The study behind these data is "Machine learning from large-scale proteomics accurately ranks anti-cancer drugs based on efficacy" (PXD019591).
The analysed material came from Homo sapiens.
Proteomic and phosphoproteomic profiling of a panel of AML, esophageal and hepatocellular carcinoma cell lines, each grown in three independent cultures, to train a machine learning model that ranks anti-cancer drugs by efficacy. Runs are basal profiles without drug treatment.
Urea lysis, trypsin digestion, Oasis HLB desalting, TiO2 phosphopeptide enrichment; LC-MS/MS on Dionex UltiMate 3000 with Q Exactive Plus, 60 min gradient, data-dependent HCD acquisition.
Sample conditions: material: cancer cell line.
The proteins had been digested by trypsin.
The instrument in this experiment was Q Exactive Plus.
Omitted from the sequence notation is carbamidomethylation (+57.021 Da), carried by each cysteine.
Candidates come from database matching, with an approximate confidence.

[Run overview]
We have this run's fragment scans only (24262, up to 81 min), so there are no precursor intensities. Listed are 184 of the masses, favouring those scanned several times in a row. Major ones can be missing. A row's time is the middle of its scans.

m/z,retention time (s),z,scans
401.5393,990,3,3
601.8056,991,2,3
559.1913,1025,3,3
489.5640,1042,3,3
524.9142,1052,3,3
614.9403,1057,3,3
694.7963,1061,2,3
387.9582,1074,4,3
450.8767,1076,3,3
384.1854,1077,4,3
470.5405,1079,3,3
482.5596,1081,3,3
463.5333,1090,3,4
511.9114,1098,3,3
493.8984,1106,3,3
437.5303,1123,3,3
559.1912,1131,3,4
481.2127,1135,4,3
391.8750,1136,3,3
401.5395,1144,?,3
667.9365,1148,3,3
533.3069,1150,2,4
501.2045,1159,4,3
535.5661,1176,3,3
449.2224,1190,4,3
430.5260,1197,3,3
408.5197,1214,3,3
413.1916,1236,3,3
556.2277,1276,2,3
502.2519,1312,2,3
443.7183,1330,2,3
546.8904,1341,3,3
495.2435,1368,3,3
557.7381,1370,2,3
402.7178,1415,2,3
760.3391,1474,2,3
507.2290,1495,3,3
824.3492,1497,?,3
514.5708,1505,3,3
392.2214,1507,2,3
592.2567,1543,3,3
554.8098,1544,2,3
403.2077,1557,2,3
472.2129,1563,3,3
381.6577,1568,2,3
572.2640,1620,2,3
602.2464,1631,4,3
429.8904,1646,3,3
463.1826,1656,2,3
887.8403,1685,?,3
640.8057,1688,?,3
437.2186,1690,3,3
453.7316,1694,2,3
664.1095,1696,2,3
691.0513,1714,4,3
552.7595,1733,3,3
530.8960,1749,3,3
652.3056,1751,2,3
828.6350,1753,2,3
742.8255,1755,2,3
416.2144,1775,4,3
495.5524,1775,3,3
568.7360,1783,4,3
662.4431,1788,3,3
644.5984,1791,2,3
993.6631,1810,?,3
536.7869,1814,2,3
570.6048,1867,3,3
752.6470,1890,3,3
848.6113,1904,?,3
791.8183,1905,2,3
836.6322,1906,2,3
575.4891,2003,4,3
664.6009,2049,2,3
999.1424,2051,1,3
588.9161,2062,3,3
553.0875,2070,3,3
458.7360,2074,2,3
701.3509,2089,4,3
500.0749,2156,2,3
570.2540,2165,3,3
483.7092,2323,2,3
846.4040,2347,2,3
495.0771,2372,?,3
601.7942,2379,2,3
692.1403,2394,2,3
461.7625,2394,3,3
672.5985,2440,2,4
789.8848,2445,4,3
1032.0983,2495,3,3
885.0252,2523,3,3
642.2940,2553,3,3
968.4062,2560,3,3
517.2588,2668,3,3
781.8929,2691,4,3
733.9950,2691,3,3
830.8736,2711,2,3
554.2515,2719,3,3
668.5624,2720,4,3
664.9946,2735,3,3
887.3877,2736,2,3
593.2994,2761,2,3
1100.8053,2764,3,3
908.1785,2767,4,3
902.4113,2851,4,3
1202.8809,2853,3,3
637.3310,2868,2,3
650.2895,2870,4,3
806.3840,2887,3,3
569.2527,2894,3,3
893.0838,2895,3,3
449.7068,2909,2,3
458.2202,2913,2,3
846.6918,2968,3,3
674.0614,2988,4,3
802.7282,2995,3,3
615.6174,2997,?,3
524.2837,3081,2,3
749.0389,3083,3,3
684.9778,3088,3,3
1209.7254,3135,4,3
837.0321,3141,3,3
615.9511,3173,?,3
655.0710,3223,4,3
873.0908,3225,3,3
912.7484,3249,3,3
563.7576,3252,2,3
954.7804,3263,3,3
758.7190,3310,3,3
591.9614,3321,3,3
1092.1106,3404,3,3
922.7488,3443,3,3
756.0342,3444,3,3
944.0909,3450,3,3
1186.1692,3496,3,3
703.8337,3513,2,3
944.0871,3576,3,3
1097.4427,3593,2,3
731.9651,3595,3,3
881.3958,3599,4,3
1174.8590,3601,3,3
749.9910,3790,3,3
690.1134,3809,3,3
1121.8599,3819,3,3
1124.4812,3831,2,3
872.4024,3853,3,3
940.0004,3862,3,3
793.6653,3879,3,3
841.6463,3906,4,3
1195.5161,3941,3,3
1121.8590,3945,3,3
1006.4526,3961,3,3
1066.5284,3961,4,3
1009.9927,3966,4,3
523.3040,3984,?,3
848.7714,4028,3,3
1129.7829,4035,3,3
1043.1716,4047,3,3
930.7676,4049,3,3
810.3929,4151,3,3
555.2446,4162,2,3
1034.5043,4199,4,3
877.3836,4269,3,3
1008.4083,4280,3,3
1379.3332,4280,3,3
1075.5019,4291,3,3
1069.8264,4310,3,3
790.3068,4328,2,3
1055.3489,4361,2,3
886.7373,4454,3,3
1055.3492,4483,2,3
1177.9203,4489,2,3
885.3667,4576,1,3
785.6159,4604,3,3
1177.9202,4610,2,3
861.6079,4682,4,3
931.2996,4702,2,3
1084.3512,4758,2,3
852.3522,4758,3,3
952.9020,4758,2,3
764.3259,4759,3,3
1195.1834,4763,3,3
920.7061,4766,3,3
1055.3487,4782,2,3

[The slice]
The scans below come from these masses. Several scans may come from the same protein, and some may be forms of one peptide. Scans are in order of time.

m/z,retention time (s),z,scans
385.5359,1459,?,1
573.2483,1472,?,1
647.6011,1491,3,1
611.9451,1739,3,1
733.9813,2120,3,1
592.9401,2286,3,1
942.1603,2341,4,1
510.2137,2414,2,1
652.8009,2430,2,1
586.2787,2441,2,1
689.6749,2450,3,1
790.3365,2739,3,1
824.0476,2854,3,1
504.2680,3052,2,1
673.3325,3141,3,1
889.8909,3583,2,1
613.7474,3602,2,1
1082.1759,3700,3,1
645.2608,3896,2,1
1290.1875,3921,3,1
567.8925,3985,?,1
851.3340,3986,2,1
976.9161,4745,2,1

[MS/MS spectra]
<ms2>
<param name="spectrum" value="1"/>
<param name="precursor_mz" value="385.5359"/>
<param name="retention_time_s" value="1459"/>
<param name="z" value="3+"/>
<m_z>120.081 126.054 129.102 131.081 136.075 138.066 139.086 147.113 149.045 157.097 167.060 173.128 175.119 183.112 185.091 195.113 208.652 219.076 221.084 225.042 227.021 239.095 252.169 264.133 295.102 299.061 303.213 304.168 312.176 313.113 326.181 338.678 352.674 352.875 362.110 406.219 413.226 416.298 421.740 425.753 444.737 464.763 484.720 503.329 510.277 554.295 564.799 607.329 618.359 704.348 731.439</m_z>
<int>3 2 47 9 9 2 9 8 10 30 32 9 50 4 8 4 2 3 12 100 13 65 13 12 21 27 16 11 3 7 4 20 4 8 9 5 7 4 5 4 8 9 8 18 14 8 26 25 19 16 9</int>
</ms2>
Peptide candidates:
#1 KS[Phospho]QLDSLKR (high, 99%)
Source protein: Phosphatidate phosphatase LPIN1 (LPIN1, Q14693)
Matched peaks:
175.119  y1
208.652  y3++
252.169  y4++
303.213  y2
326.181  b3-H3PO4
352.875  prec-H3PO4+++
416.298  y3
421.740  y7-NH3++
464.763  y8-H3PO4++
503.329  y4
554.295  b5-H3PO4
618.359  y5
731.439  y6

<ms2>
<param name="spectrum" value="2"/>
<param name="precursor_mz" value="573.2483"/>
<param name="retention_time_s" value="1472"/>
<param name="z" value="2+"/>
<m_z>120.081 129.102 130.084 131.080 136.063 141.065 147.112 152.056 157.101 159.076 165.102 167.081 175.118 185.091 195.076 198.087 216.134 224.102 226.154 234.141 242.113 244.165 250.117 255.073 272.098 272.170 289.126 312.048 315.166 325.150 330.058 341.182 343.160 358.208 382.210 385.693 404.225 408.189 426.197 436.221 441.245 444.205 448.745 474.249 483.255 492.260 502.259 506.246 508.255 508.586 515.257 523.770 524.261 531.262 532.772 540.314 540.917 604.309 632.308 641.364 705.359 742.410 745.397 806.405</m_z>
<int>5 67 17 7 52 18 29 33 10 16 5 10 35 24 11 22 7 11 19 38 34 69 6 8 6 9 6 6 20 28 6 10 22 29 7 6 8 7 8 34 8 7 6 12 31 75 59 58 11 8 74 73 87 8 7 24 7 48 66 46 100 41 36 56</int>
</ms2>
Peptide candidates:
#1 SAT[Phospho]TTVM[Oxidation]NPK (low, 60%)
#2 S[Phospho]ATTTVM[Oxidation]NPK (low, 40%)
Positional isomers that this scan does not fully resolve.
Source protein: Integrin beta-2 (ITGB2, P05107)
Matched peaks (first sequence):
129.102  y1-H2O
130.084  y1-NH3
131.080  a2
141.065  b2-H2O
147.112  y1
159.076  b2
226.154  y2-H2O
242.113  b3-H3PO4
244.165  y2
341.182  y3-NH3
343.160  b4-H3PO4
358.208  y3
441.245  y4-CH4SO
444.205  b5-H3PO4
524.261  prec-H3PO4++
540.314  y5-CH4SO
604.309  y5
705.359  y6
742.410  y7-CH4SO
806.405  y7

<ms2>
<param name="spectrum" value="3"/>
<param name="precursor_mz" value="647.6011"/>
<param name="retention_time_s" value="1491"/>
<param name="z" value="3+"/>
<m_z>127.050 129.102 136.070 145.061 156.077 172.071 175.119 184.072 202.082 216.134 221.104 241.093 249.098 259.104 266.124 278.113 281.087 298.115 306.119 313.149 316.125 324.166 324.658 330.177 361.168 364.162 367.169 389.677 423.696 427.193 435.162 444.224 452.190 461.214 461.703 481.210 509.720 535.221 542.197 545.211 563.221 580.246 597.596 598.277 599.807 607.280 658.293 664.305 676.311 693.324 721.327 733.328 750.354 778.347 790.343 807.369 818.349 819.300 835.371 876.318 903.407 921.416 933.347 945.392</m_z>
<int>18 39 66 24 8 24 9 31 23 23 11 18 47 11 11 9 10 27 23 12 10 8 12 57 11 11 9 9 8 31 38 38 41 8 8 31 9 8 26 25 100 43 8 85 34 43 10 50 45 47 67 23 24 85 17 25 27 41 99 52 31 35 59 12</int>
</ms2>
Peptide candidates:
#1 QHGEQLGGGGSGGGGYNNS[Phospho]K (high, 99%)
Source protein: Pumilio homolog 1 (PUM1, Q14671)
Matched peaks:
127.050  int(GS-H2O)
129.102  y1-H2O
145.061  int(GS)
172.071  int(GGG)
184.072  int(GGS-H2O)
202.082  int(GGS)
216.134  y2-H3PO4
249.098  b2-NH3
259.104  int(GGGS)
266.124  b2
278.113  int(YN)
306.119  b3-NH3
330.177  y3-H3PO4
361.168  y7-H3PO4++
367.169  b7-NH3++
389.677  y8-H3PO4++
423.696  b9-H2O++
435.162  b4-NH3
444.224  y4-H3PO4
452.190  b4
461.214  b10++
461.703  y10-H3PO4++
542.197  y4
563.221  b5-NH3
580.246  b5
607.280  y5-H3PO4
664.305  y6-H3PO4
676.311  b6-NH3
693.324  b6
721.327  y7-H3PO4
733.328  b7-NH3
750.354  b7
778.347  y8-H3PO4
790.343  b8-NH3
807.369  b8
819.300  y7
835.371  y9-H3PO4
876.318  y8
903.407  b10-H2O
921.416  b10
933.347  y9

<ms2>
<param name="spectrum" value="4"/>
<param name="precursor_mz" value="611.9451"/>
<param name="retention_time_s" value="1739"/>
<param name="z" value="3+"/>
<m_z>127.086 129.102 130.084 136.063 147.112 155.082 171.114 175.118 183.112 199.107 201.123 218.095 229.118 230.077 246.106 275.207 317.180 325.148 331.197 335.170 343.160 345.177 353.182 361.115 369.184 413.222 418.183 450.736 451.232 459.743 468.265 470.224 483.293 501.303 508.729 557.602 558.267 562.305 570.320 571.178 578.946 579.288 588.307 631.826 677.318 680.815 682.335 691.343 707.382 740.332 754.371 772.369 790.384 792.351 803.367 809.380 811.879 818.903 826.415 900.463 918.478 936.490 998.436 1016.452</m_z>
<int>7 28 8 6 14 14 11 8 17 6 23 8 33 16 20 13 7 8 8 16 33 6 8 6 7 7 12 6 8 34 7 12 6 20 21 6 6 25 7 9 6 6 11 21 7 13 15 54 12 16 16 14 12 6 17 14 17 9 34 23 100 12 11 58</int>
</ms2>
Peptide candidates:
#1 IDNMSSAVPNHS[Phospho]PEKK (high, 99%)
Source protein: ADP-ribosylation factor GTPase-activating protein 2 (ARFGAP2, Q8N6H7)
Matched peaks:
129.102  y1-H2O
130.084  y1-NH3
147.112  y1
171.114  int(AV)
201.123  a2
229.118  b2
230.077  int(DN)
246.106  int(SSA)
275.207  y2
325.148  b3-H2O
343.160  b3
345.177  int(SSAV)
361.115  int(DNM)
459.743  y8-H3PO4++
483.293  y4-H2O
501.303  y4
508.729  y8++
558.267  y9++
570.320  y5-H3PO4
579.288  prec-H3PO4+++
588.307  y11-H3PO4++
631.826  y12-H3PO4++
680.815  y12++
707.382  y6-H3PO4
754.371  y14-H3PO4++
811.879  y15-H3PO4++
918.478  y8-H3PO4
998.436  y8-H2O
1016.452  y8

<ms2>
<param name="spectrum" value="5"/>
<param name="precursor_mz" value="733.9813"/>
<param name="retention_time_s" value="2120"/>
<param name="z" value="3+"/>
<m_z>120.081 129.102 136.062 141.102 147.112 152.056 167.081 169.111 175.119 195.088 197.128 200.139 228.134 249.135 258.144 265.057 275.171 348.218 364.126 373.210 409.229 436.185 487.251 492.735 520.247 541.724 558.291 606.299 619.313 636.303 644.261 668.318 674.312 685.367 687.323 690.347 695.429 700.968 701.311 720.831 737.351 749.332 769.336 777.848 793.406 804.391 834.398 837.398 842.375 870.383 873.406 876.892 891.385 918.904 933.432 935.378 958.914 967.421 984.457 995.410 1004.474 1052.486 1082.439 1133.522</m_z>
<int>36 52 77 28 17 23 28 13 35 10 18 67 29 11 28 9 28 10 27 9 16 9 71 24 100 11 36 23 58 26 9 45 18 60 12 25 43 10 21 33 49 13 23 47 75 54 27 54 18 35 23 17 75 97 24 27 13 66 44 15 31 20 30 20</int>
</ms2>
Peptide candidates:
#1 VPS[Phospho]PPDEHQEAENAVSSGNR (high, 99%)
Source protein: Nucleolar and spindle-associated protein 1 (NUSAP1, Q9BXS6)
Matched peaks:
175.119  y1
197.128  b2
258.144  int(AVS)
364.126  b3
520.247  y5
619.313  y6
690.347  y7
701.311  prec-H3PO4+++
804.391  y8
870.383  y16++
918.904  y17++
933.432  y9
1004.474  y10
1133.522  y11

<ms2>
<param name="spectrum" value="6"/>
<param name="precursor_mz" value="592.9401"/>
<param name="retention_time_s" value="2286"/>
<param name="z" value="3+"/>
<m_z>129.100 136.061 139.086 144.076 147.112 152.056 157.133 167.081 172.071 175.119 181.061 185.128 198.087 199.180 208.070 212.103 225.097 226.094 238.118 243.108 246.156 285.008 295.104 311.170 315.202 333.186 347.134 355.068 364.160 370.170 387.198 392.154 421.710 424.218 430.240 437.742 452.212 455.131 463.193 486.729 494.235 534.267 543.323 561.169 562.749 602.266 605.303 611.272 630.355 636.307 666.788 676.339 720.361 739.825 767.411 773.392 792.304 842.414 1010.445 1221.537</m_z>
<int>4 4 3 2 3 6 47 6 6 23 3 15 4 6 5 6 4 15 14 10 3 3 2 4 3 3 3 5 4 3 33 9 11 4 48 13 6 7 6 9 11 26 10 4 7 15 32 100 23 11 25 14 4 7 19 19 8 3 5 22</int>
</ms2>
Peptide candidates:
#1 ALNGAEPNY[Phospho]HSLPSAR (high, 99%)
Source protein: Ragulator complex protein LAMTOR1 (LAMTOR1, Q6IAA8)
Matched peaks:
144.076  int(NG-CO)
157.133  a2
172.071  int(NG)
175.119  y1
185.128  b2
212.103  int(PN)
225.097  int(HS)
243.108  int(NGA)
246.156  y2
333.186  y3
430.240  y4
455.131  int(PNY[Phospho])
543.323  y5
562.749  y9++
602.266  y10-H2O++
611.272  y10++
630.355  y6
666.788  y11-H2O++
739.825  y13++
767.411  y7
792.304  int(PNY[Phospho]HSL)
1010.445  y8
1221.537  y10

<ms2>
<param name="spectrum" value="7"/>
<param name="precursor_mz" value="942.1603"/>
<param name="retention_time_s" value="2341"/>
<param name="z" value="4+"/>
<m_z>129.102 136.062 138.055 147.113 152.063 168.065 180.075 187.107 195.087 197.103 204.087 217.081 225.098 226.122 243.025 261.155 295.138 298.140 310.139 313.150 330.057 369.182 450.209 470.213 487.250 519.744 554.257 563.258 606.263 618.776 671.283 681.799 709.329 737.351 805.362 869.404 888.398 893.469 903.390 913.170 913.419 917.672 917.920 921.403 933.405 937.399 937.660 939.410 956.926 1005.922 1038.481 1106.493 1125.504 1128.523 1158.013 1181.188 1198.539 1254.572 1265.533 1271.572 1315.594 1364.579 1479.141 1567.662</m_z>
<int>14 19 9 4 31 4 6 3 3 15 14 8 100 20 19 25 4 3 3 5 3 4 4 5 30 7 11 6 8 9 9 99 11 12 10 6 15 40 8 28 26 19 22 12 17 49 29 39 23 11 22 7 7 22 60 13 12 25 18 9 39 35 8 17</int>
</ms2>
Peptide candidates:
#1 HSPQSSLSDVSEVSSVEHTQESSVQGSCRS[Phospho]PENK (medium, 70%)
#2 HSPQSSLSDVSEVSSVEHTQESSVQGS[Phospho]CRSPENK (very low, 15%)
Positional isomers that this scan does not fully resolve.
Source protein: Nuclear factor interleukin-3-regulated protein (NFIL3, Q16649)
Matched peaks (first sequence):
129.102  y1-H2O
147.113  y1
187.107  int(VS)
197.103  a2
217.081  int(SE)
225.098  b2
261.155  y2
295.138  int(SPQ-H2O)
313.150  int(SPQ)
369.182  b7++
450.209  b4
470.213  b9++
487.250  y4
519.744  b10++
554.257  b11-H2O++
563.258  b11++
606.263  b6-H2O
618.776  b12-H2O++
671.283  y11++
709.329  y13-H3PO4++
737.351  b7
805.362  b16-NH3++
869.404  b17-H2O++
888.398  y16-H3PO4++
917.672  prec-H3PO4++++
917.920  prec-H3PO4++++ M+1
921.403  b9-H2O
937.399  y16++
937.660  prec-H2O++++
939.410  b9
956.926  y17-H3PO4++
1005.922  y17++
1038.481  b10
1125.504  b11
1158.013  y21-H3PO4++
1181.188  y32+++
1254.572  b12
1315.594  y24-H3PO4++
1364.579  y24++

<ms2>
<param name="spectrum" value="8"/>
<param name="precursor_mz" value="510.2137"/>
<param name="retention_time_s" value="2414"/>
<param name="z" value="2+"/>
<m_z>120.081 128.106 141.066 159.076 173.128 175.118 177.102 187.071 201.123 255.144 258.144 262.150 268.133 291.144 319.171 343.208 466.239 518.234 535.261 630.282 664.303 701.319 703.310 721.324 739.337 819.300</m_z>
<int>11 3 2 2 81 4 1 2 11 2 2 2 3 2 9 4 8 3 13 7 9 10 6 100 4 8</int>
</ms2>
Peptide candidates:
#1 SLGES[Phospho]FGSR (high, 99%)
Source protein: ADP-ribosylation factor GTPase-activating protein 2 (ARFGAP2, Q8N6H7)
Matched peaks:
120.081  imm. F
159.076  int(GE-CO)
173.128  a2
175.118  y1
187.071  int(GE)
201.123  b2
258.144  b3
262.150  y2
268.133  y5-H3PO4++
319.171  y3
466.239  y4
535.261  y5-H3PO4
664.303  y6-H3PO4
721.324  y7-H3PO4
819.300  y7

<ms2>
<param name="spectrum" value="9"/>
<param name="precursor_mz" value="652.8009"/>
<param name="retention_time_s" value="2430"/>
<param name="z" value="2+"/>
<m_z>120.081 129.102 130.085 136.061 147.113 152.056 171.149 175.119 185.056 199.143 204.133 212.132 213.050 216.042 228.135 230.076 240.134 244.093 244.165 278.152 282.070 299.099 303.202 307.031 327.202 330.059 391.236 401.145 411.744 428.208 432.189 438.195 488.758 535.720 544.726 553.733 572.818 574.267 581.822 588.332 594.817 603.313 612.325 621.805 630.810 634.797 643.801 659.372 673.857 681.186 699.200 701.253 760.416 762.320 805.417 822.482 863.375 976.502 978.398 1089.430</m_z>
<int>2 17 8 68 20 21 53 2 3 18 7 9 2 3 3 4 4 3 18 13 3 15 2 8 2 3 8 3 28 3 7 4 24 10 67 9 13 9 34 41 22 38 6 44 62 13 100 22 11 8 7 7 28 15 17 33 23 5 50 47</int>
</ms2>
Peptide candidates:
#1 VVQDTY[Phospho]QIMK (high, 99%)
Source protein: Hepatocyte growth factor-regulated tyrosine kinase substrate (HGS, O14964)
Matched peaks:
129.102  y1-H2O
130.085  y1-NH3
147.113  y1
171.149  a2
199.143  b2
216.042  imm. Y(ph)
278.152  y2
327.202  b3
391.236  y3
432.189  y6++
544.726  y8-H2O++
553.733  y8++
643.801  prec-H2O++
762.320  y5
863.375  y6
978.398  y7
1089.430  y8-NH3

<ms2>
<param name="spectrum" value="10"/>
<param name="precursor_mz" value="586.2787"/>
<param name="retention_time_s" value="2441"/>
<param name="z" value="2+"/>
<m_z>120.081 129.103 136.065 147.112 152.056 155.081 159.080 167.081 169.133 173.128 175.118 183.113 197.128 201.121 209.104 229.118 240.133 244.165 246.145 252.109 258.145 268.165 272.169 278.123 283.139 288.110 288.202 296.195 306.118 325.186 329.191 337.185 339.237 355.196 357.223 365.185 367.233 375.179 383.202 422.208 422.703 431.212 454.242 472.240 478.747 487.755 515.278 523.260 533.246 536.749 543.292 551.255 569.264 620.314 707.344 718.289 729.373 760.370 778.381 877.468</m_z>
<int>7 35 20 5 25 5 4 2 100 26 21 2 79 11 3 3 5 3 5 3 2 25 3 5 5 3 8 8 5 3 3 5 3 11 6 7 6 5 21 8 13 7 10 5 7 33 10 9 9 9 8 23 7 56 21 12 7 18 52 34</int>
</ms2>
Peptide candidates:
#1 VPVASPS[Phospho]AHNI (high, 98%)
Source protein: Serine/threonine-protein kinase MARK2 (MARK2, Q7KZI7)
Matched peaks:
169.133  a2
197.128  b2
209.104  int(AH)
229.118  y2-NH3
240.133  int(VAS-H2O)
246.145  y2
252.109  int(HN)
258.145  int(VAS)
268.165  int(PVA)
296.195  b3
339.237  a4
355.196  int(PVAS)
367.233  b4
383.202  y3
454.242  y4
487.755  y10-H3PO4++
523.260  y5-H3PO4
536.749  y10++
620.314  y6-H3PO4
707.344  y7-H3PO4
718.289  y6
778.381  y8-H3PO4

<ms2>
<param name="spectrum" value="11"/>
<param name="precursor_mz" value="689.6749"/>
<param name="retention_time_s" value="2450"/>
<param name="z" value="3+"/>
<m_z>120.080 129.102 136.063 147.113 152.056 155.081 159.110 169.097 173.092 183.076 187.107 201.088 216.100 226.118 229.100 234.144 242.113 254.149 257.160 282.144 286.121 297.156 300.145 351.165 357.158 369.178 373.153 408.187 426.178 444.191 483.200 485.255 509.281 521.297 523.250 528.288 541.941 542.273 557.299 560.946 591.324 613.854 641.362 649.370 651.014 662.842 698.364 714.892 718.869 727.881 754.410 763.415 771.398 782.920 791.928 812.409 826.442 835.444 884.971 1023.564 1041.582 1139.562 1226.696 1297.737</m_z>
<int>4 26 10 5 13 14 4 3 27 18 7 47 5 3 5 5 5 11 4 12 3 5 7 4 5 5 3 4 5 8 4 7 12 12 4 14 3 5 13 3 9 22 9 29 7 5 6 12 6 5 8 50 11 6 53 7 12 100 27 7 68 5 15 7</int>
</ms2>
Peptide candidates:
#1 EAVSGPMAGKPFRPQS[Phospho]LSK (fairly high, 90%)
#2 EAVSGPMAGKPFRPQSLS[Phospho]K (very low, 10%)
Positional isomers that this scan does not fully resolve.
Source protein: Uncharacterized protein FLJ45252 (Q6ZSR9)
Matched peaks (first sequence):
120.080  imm. F
129.102  y1-H2O
147.113  y1
155.081  int(GP)
169.097  int(VS-H2O)
173.092  a2
183.076  b2-H2O
187.107  int(VS)
201.088  b2
226.118  int(PQ)
229.100  int(PM)
234.144  y2
242.113  int(SGP)
257.160  int(AGK)
282.144  b3-H2O
286.121  int(GPM)
357.158  int(GPMA)
369.178  b4-H2O
373.153  int(SGPM)
485.255  int(PMAGK)
521.297  y9-H3PO4++
523.250  b6-H2O
613.854  y11-H3PO4++
641.362  y6-H3PO4
649.370  y12-H3PO4++
662.842  y11++
698.364  y12++
714.892  y13-H3PO4++
763.415  y14-H3PO4++
791.928  y15-H3PO4++
812.409  y14++
835.444  y16-H3PO4++
884.971  y17-H3PO4++
1041.582  y9-H3PO4
1139.562  y9
1226.696  y11-H3PO4
1297.737  y12-H3PO4

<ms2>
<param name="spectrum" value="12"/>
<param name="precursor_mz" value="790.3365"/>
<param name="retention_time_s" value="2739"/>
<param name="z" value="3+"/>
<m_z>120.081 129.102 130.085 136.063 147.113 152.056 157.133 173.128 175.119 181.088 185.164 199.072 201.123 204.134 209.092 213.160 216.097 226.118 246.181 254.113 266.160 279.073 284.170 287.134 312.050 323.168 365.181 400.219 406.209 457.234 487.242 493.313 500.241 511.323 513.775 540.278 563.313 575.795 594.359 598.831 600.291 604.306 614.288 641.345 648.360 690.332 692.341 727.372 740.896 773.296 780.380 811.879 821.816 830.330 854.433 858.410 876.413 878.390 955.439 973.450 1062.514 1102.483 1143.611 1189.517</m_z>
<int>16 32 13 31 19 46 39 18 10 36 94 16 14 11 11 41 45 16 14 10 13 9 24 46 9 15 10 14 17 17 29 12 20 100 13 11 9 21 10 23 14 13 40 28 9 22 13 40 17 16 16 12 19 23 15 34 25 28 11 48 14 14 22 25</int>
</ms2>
Peptide candidates:
#1 VLSQALNGDS[Phospho]DSEDMLNSEHK (fairly high, 90%)
#2 VLS[Phospho]QALNGDSDSEDMLNSEHK (very low, 5%)
Positional isomers that this scan does not fully resolve.
Source protein: Bromodomain and WD repeat-containing protein 1 (BRWD1, Q9NSI6)
Matched peaks (first sequence):
129.102  y1-H2O
130.085  y1-NH3
147.113  y1
185.164  a2
213.160  b2
266.160  y2-H2O
284.170  y2
287.134  int(SQA)
400.219  int(LSQA)
500.241  y4
594.359  b6-H2O
614.288  y5
727.372  y6
830.330  y15-H3PO4++
858.410  y7
955.439  y8-H2O
973.450  y8
1102.483  y9
1189.517  y10

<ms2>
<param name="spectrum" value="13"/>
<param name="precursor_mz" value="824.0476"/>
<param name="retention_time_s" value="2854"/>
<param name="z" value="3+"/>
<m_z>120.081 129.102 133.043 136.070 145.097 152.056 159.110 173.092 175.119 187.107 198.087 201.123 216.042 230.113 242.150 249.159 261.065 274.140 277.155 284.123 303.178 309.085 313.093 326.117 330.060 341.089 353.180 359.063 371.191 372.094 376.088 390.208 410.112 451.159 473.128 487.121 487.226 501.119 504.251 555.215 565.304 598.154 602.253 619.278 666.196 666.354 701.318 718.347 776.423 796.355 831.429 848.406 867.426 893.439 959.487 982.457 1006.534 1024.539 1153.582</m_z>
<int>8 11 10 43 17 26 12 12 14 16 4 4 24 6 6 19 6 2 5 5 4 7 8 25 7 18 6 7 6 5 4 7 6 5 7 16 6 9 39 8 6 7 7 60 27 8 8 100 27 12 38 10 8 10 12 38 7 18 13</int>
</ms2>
Peptide candidates:
#1 TATQTGHTLLEDY[Phospho]QIVDNSQR (fairly high, 90%)
Source protein: Spartin (SPART, Q8N0X7)
Matched peaks:
145.097  a2
173.092  b2
175.119  y1
216.042  imm. Y(ph)
230.113  int(TQ)
242.150  int(QI)
274.140  b3
303.178  y2
359.063  int(DY[Phospho])
372.094  int(Y[Phospho]Q)
390.208  y3
487.121  int(DY[Phospho]Q)
487.226  y4-NH3
504.251  y4
602.253  y5-NH3
619.278  y5
701.318  y6-NH3
718.347  y6
831.429  y7
893.439  b9-H2O
959.487  y8
1006.534  b10-H2O
1024.539  b10
1153.582  b11

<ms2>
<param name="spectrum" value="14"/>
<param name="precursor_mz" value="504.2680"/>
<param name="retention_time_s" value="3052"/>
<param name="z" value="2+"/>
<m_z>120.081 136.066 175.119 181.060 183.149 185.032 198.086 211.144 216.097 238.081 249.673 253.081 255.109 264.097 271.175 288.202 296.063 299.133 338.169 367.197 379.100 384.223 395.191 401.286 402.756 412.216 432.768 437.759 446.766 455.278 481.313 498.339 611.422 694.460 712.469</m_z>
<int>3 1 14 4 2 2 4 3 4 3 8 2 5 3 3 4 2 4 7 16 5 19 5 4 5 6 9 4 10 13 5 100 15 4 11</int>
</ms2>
Peptide candidates:
#1 S[Phospho]QTLPIIR (high, 98%)
Source protein: Dedicator of cytokinesis protein 10 (DOCK10, Q96BY6)
Matched peaks:
175.119  y1
183.149  int(LP-CO)
198.086  b2-H3PO4
211.144  int(LP)
249.673  y4++
271.175  y2-NH3
288.202  y2
296.063  b2
299.133  b3-H3PO4
379.100  b3-H2O
401.286  y3
412.216  b4-H3PO4
455.278  prec-H3PO4++
481.313  y4-NH3
498.339  y4
611.422  y5
694.460  y6-H2O
712.469  y6

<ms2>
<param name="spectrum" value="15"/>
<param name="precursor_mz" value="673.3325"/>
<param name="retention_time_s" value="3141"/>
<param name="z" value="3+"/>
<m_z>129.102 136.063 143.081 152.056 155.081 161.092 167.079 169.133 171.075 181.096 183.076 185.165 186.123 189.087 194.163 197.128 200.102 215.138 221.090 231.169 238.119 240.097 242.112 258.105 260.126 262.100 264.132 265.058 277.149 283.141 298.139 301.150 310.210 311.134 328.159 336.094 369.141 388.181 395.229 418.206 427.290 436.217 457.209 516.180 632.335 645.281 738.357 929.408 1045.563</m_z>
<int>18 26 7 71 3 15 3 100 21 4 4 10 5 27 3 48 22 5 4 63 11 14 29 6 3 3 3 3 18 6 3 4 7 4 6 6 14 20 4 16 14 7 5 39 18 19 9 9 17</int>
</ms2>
Peptide candidates:
#1 STAQQELDGKPAS[Phospho]PTPVIV (medium, 75%)
#2 STAQQELDGKPASPT[Phospho]PVIV (very low, 15%)
Positional isomers that this scan does not fully resolve.
Source protein: Coatomer subunit beta' (COPB2, P35606)
Matched peaks (first sequence):
161.092  a2
171.075  b2-H2O
189.087  b2
231.169  y2
242.112  b3-H2O
260.126  b3
283.141  int(TAQ-H2O)
301.150  int(TAQ)
310.210  int(PVI)
328.159  int(AQQ)
336.094  int(PAS[Phospho])
388.181  b4
395.229  int(PTPV)
427.290  y4
645.281  b6

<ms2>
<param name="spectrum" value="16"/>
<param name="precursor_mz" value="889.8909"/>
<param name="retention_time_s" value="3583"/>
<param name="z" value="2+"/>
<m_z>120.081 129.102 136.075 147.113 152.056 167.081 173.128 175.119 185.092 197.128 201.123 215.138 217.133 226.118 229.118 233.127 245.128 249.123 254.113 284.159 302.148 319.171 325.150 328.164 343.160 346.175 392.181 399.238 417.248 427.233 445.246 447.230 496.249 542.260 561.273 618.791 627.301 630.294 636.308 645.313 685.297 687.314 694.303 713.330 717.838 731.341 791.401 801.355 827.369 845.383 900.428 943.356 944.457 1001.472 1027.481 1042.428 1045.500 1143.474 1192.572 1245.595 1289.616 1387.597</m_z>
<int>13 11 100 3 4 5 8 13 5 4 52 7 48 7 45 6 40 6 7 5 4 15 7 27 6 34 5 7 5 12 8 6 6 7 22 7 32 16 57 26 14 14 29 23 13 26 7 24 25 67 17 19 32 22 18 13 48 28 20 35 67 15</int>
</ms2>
Peptide candidates:
#1 DLYPFTVNTS[Phospho]NQGSR (fairly high, 95%)
Source protein: Dedicator of cytokinesis protein 10 (DOCK10, Q96BY6)
Matched peaks:
120.081  imm. F
136.075  imm. Y
175.119  y1
201.123  a2
217.133  int(PF-CO)
229.118  b2
245.128  int(PF)
249.123  int(FT)
302.148  y3-NH3
319.171  y3
328.164  int(PFT-H2O)
346.175  int(PFT)
392.181  b3
445.246  int(PFTV)
447.230  y4
561.273  y5
630.294  y6-H3PO4
636.308  b5
645.313  y12-H3PO4++
685.297  y12-H2O++
694.303  y12++
731.341  y7-H3PO4
845.383  y8-H3PO4
943.356  y8
944.457  y9-H3PO4
1042.428  y9
1045.500  y10-H3PO4
1143.474  y10
1192.572  y11-H3PO4
1289.616  y12-H3PO4
1387.597  y12

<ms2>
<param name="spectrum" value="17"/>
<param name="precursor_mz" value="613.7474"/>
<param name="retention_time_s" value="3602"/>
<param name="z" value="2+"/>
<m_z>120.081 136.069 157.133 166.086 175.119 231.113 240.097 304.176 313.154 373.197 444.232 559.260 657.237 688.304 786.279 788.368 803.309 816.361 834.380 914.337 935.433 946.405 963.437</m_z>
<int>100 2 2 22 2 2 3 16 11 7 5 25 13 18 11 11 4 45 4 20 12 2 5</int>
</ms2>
Peptide candidates:
#1 RFS[Phospho]ADEQFF (high, 99%)
Source protein: Phosphorylase b kinase regulatory subunit alpha, liver isoform (PHKA2, P46019)
Matched peaks:
120.081  imm. F
166.086  y1
304.176  b2
313.154  y2
373.197  b3-H3PO4
444.232  b4-H3PO4
559.260  b5-H3PO4
657.237  b5
688.304  b6-H3PO4
786.279  b6
816.361  b7-H3PO4
914.337  b7
963.437  b8-H3PO4

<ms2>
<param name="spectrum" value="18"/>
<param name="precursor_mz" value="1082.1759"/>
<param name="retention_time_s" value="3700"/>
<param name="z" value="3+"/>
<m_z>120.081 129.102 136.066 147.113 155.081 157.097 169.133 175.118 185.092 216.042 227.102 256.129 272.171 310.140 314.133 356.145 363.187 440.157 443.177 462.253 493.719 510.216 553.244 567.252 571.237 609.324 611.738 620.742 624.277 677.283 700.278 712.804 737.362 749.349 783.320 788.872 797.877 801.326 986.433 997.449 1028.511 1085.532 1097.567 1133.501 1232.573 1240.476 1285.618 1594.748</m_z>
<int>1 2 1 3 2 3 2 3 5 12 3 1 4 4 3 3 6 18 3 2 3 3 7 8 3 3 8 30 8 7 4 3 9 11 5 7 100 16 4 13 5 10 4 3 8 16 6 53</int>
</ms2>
Peptide candidates:
#1 SPEEGAETPVY[Phospho]LALLPPDAEGPHGQFVSEK (fairly high, 95%)
Source protein: Carbonyl reductase [NADPH] 1 (CBR1, P16152)
Matched peaks:
120.081  imm. F
129.102  y1-H2O
147.113  y1
155.081  int(GP)
157.097  a2
185.092  b2
216.042  imm. Y(ph)
227.102  int(PE)
310.140  int(PPD)
314.133  b3
356.145  int(PEE)
363.187  y3
440.157  int(PVY[Phospho])
443.177  b4
462.253  y4
510.216  int(PPDAE)
553.244  int(PVY[Phospho]L)
571.237  b6
609.324  y5
624.277  int(PVY[Phospho]LA)
700.278  b7
737.362  int(PVY[Phospho]LAL)
749.349  y14++
783.320  b8-H2O
788.872  y15-H2O++
797.877  y15++
801.326  b8
997.449  b10
1028.511  y9
1085.532  y10
1240.476  b11
1285.618  y12
1594.748  y15

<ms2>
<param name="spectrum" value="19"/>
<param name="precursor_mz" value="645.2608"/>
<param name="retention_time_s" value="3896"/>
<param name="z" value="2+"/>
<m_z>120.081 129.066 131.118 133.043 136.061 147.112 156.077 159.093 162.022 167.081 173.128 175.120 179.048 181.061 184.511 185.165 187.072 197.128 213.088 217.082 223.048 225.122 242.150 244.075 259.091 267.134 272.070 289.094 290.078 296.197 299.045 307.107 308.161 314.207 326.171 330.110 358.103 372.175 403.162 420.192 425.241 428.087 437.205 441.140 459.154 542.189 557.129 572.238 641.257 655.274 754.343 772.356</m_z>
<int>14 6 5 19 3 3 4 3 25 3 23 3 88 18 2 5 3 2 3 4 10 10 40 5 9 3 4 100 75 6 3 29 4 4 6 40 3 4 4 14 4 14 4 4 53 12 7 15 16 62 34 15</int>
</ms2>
Peptide candidates:
#1 S[Phospho]MEELTVIQC (high, 99%)
Source protein: Uncharacterized protein FLJ45252 (Q6ZSR9)
Matched peaks:
133.043  imm. C(cam)
179.048  y1
242.150  int(IQ)
259.091  int(EE)
289.094  y2-H2O
290.078  y2-NH3
296.197  int(LTV-H2O)
299.045  b2
307.107  y2
314.207  int(LTV)
330.110  b3-H3PO4
372.175  int(EEL)
403.162  y3-NH3
420.192  y3
428.087  b3
459.154  b4-H3PO4
557.129  b4
572.238  b5-H3PO4
772.356  b7-H3PO4

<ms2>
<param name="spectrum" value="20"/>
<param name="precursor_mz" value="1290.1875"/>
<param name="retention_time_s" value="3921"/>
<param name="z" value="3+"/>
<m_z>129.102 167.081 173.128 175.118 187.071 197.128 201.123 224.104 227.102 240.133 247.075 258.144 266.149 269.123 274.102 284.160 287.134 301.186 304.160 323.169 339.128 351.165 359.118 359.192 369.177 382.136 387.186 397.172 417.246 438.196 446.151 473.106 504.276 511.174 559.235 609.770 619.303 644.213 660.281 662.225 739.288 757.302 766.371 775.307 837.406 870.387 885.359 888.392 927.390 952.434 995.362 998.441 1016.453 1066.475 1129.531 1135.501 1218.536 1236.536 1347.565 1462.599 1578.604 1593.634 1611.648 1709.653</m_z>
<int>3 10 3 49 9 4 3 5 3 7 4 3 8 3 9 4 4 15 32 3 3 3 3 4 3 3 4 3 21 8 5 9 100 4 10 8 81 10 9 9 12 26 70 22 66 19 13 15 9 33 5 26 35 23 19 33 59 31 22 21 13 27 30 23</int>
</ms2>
Peptide candidates:
#1 LSGEGDTDLGALSNDGSDDGPSVMDETS[Phospho]NDAFDSLER (fairly high, 95%)
Source protein: Zinc finger protein 609 (ZNF609, O15014)
Matched peaks:
173.128  a2
175.118  y1
187.071  int(GE)
201.123  b2
240.133  b3-H2O
247.075  int(MD)
258.144  b3
266.149  int(PSV-H2O)
274.102  int(SGE)
284.160  int(PSV)
287.134  y2-NH3
304.160  y2
359.118  int(GEGD)
359.192  a4
369.177  b4-H2O
387.186  b4
417.246  y3
504.276  y4
559.235  b6
619.303  y5
660.281  b7
757.302  b8-H2O
766.371  y6
775.307  b8
837.406  y7
870.387  b9-H2O
888.392  b9
952.434  y8
998.441  b11-H2O
1016.453  b11
1066.475  y9
1129.531  b12
1135.501  y10-H3PO4
1236.536  y11-H3PO4
1578.604  y13
1611.648  y14-H3PO4

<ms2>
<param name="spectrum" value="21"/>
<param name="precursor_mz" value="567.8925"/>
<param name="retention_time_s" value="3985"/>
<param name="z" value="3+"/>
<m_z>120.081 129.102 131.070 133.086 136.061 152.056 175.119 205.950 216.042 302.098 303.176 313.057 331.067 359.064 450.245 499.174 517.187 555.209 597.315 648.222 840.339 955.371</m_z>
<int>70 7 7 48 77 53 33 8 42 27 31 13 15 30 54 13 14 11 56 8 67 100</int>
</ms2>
Peptide candidates:
#1 SQDDAMVDY[Phospho]FFQR (high, 99%)
Source protein: Pumilio homolog 1 (PUM1, Q14671)
Matched peaks:
120.081  imm. F
175.119  y1
216.042  imm. Y(ph)
302.098  int(DDA)
303.176  y2
331.067  int(DY[Phospho]-CO)
359.064  int(DY[Phospho])
450.245  y3
499.174  b5-H2O
517.187  b5
597.315  y4
648.222  b6
840.339  y5
955.371  y6

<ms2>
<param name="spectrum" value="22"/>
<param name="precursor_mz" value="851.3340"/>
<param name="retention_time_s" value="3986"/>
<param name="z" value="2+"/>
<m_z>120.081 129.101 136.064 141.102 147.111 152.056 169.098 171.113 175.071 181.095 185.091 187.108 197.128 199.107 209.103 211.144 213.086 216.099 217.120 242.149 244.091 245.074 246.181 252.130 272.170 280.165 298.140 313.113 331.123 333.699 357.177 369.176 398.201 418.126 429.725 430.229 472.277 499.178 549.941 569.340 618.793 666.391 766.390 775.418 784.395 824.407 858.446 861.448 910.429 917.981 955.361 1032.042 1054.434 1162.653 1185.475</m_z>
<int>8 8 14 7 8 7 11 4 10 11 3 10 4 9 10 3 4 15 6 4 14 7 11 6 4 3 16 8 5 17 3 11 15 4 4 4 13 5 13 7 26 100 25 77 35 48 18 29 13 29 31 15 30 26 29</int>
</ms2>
Peptide candidates:
#1 SQDDAMVDY[Phospho]FFQR (fairly high, 90%)
Source protein: Pumilio homolog 1 (PUM1, Q14671)
Matched peaks:
120.081  imm. F
216.099  b2
313.113  b3-H2O
331.123  b3
499.178  b5-H2O
955.361  y6
1054.434  y7
1185.475  y8

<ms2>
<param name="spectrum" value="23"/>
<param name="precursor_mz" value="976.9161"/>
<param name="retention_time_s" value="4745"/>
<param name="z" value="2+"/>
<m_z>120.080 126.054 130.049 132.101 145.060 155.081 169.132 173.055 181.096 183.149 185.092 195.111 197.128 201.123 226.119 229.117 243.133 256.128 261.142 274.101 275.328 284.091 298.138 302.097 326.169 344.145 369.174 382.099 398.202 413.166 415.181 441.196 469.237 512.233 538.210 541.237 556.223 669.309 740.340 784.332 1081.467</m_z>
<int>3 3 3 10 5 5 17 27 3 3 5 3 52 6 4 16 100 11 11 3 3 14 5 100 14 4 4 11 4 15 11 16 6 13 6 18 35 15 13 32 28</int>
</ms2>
Peptide candidates:
#1 DGELPVEDDIDLS[Phospho]DVEL (fairly high, 90%)
Source protein: Protein disulfide-isomerase A6 (PDIA6, Q15084)
Matched peaks:
132.101  y1
145.060  a2
169.132  int(PV-CO)
173.055  b2
197.128  int(PV)
201.123  int(VE-CO)
229.117  int(VE)
243.133  y2-H2O
261.142  y2
274.101  a3
302.097  b3
326.169  int(PVE)
344.145  int(VED)
382.099  int(S[Phospho]DV)
415.181  b4
441.196  int(PVED)
512.233  b5
556.223  int(PVEDD)
669.309  int(PVEDDI)
740.340  b7

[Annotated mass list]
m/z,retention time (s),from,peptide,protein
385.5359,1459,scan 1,KS[Phospho]QLDSLKR,LPIN1
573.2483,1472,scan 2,SAT[Phospho]TTVM[Oxidation]NPK (site uncertain),ITGB2
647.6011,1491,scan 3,QHGEQLGGGGSGGGGYNNS[Phospho]K,PUM1
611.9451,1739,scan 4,IDNMSSAVPNHS[Phospho]PEKK,ARFGAP2
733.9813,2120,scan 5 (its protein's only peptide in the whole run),VPS[Phospho]PPDEHQEAENAVSSGNR,NUSAP1 (rests on one peptide)
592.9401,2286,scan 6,ALNGAEPNY[Phospho]HSLPSAR,LAMTOR1
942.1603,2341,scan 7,HSPQSSLSDVSEVSSVEHTQESSVQGSCRS[Phospho]PENK (site uncertain),NFIL3
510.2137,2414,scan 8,SLGES[Phospho]FGSR,ARFGAP2
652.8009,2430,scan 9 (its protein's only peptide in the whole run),VVQDTY[Phospho]QIMK,HGS (rests on one peptide)
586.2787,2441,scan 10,VPVASPS[Phospho]AHNI,MARK2
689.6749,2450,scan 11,EAVSGPMAGKPFRPQS[Phospho]LSK (site uncertain),Uncharacterized protein FLJ45252 (Q6ZSR9)
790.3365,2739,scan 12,VLSQALNGDS[Phospho]DSEDMLNSEHK (site uncertain),BRWD1
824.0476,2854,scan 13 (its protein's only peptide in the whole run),TATQTGHTLLEDY[Phospho]QIVDNSQR,SPART (rests on one peptide)
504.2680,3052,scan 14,S[Phospho]QTLPIIR,DOCK10
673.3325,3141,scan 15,STAQQELDGKPAS[Phospho]PTPVIV (site uncertain),COPB2
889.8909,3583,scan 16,DLYPFTVNTS[Phospho]NQGSR,DOCK10
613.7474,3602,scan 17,RFS[Phospho]ADEQFF,PHKA2
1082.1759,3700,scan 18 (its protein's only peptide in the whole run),SPEEGAETPVY[Phospho]LALLPPDAEGPHGQFVSEK,CBR1 (rests on one peptide)
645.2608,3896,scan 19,S[Phospho]MEELTVIQC,Uncharacterized protein FLJ45252 (Q6ZSR9)
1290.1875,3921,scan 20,LSGEGDTDLGALSNDGSDDGPSVMDETS[Phospho]NDAFDSLER,ZNF609
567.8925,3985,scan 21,SQDDAMVDY[Phospho]FFQR,PUM1
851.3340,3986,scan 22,SQDDAMVDY[Phospho]FFQR,PUM1
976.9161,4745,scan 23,DGELPVEDDIDLS[Phospho]DVEL,PDIA6

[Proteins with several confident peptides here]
- Scans 3, 21 and 22: 2 peptides of Pumilio homolog 1 (PUM1, Q14671). These scans cover residues 75-107 of its 1186 residues.
- Scans 4 and 8: 2 peptides of ADP-ribosylation factor GTPase-activating protein 2 (ARFGAP2, Q8N6H7). These scans cover residues 135-150 and 364-372 of its 521 residues.
- Scans 11 and 19: 2 peptides of Uncharacterized protein FLJ45252 (Q6ZSR9). These scans cover residues 175-184 and 270-288 of its 355 residues.
- Scans 14 and 16: 2 peptides of Dedicator of cytokinesis protein 10 (DOCK10, Q96BY6). These scans cover residues 1223-1237 and 1438-1445 of its 2186 residues.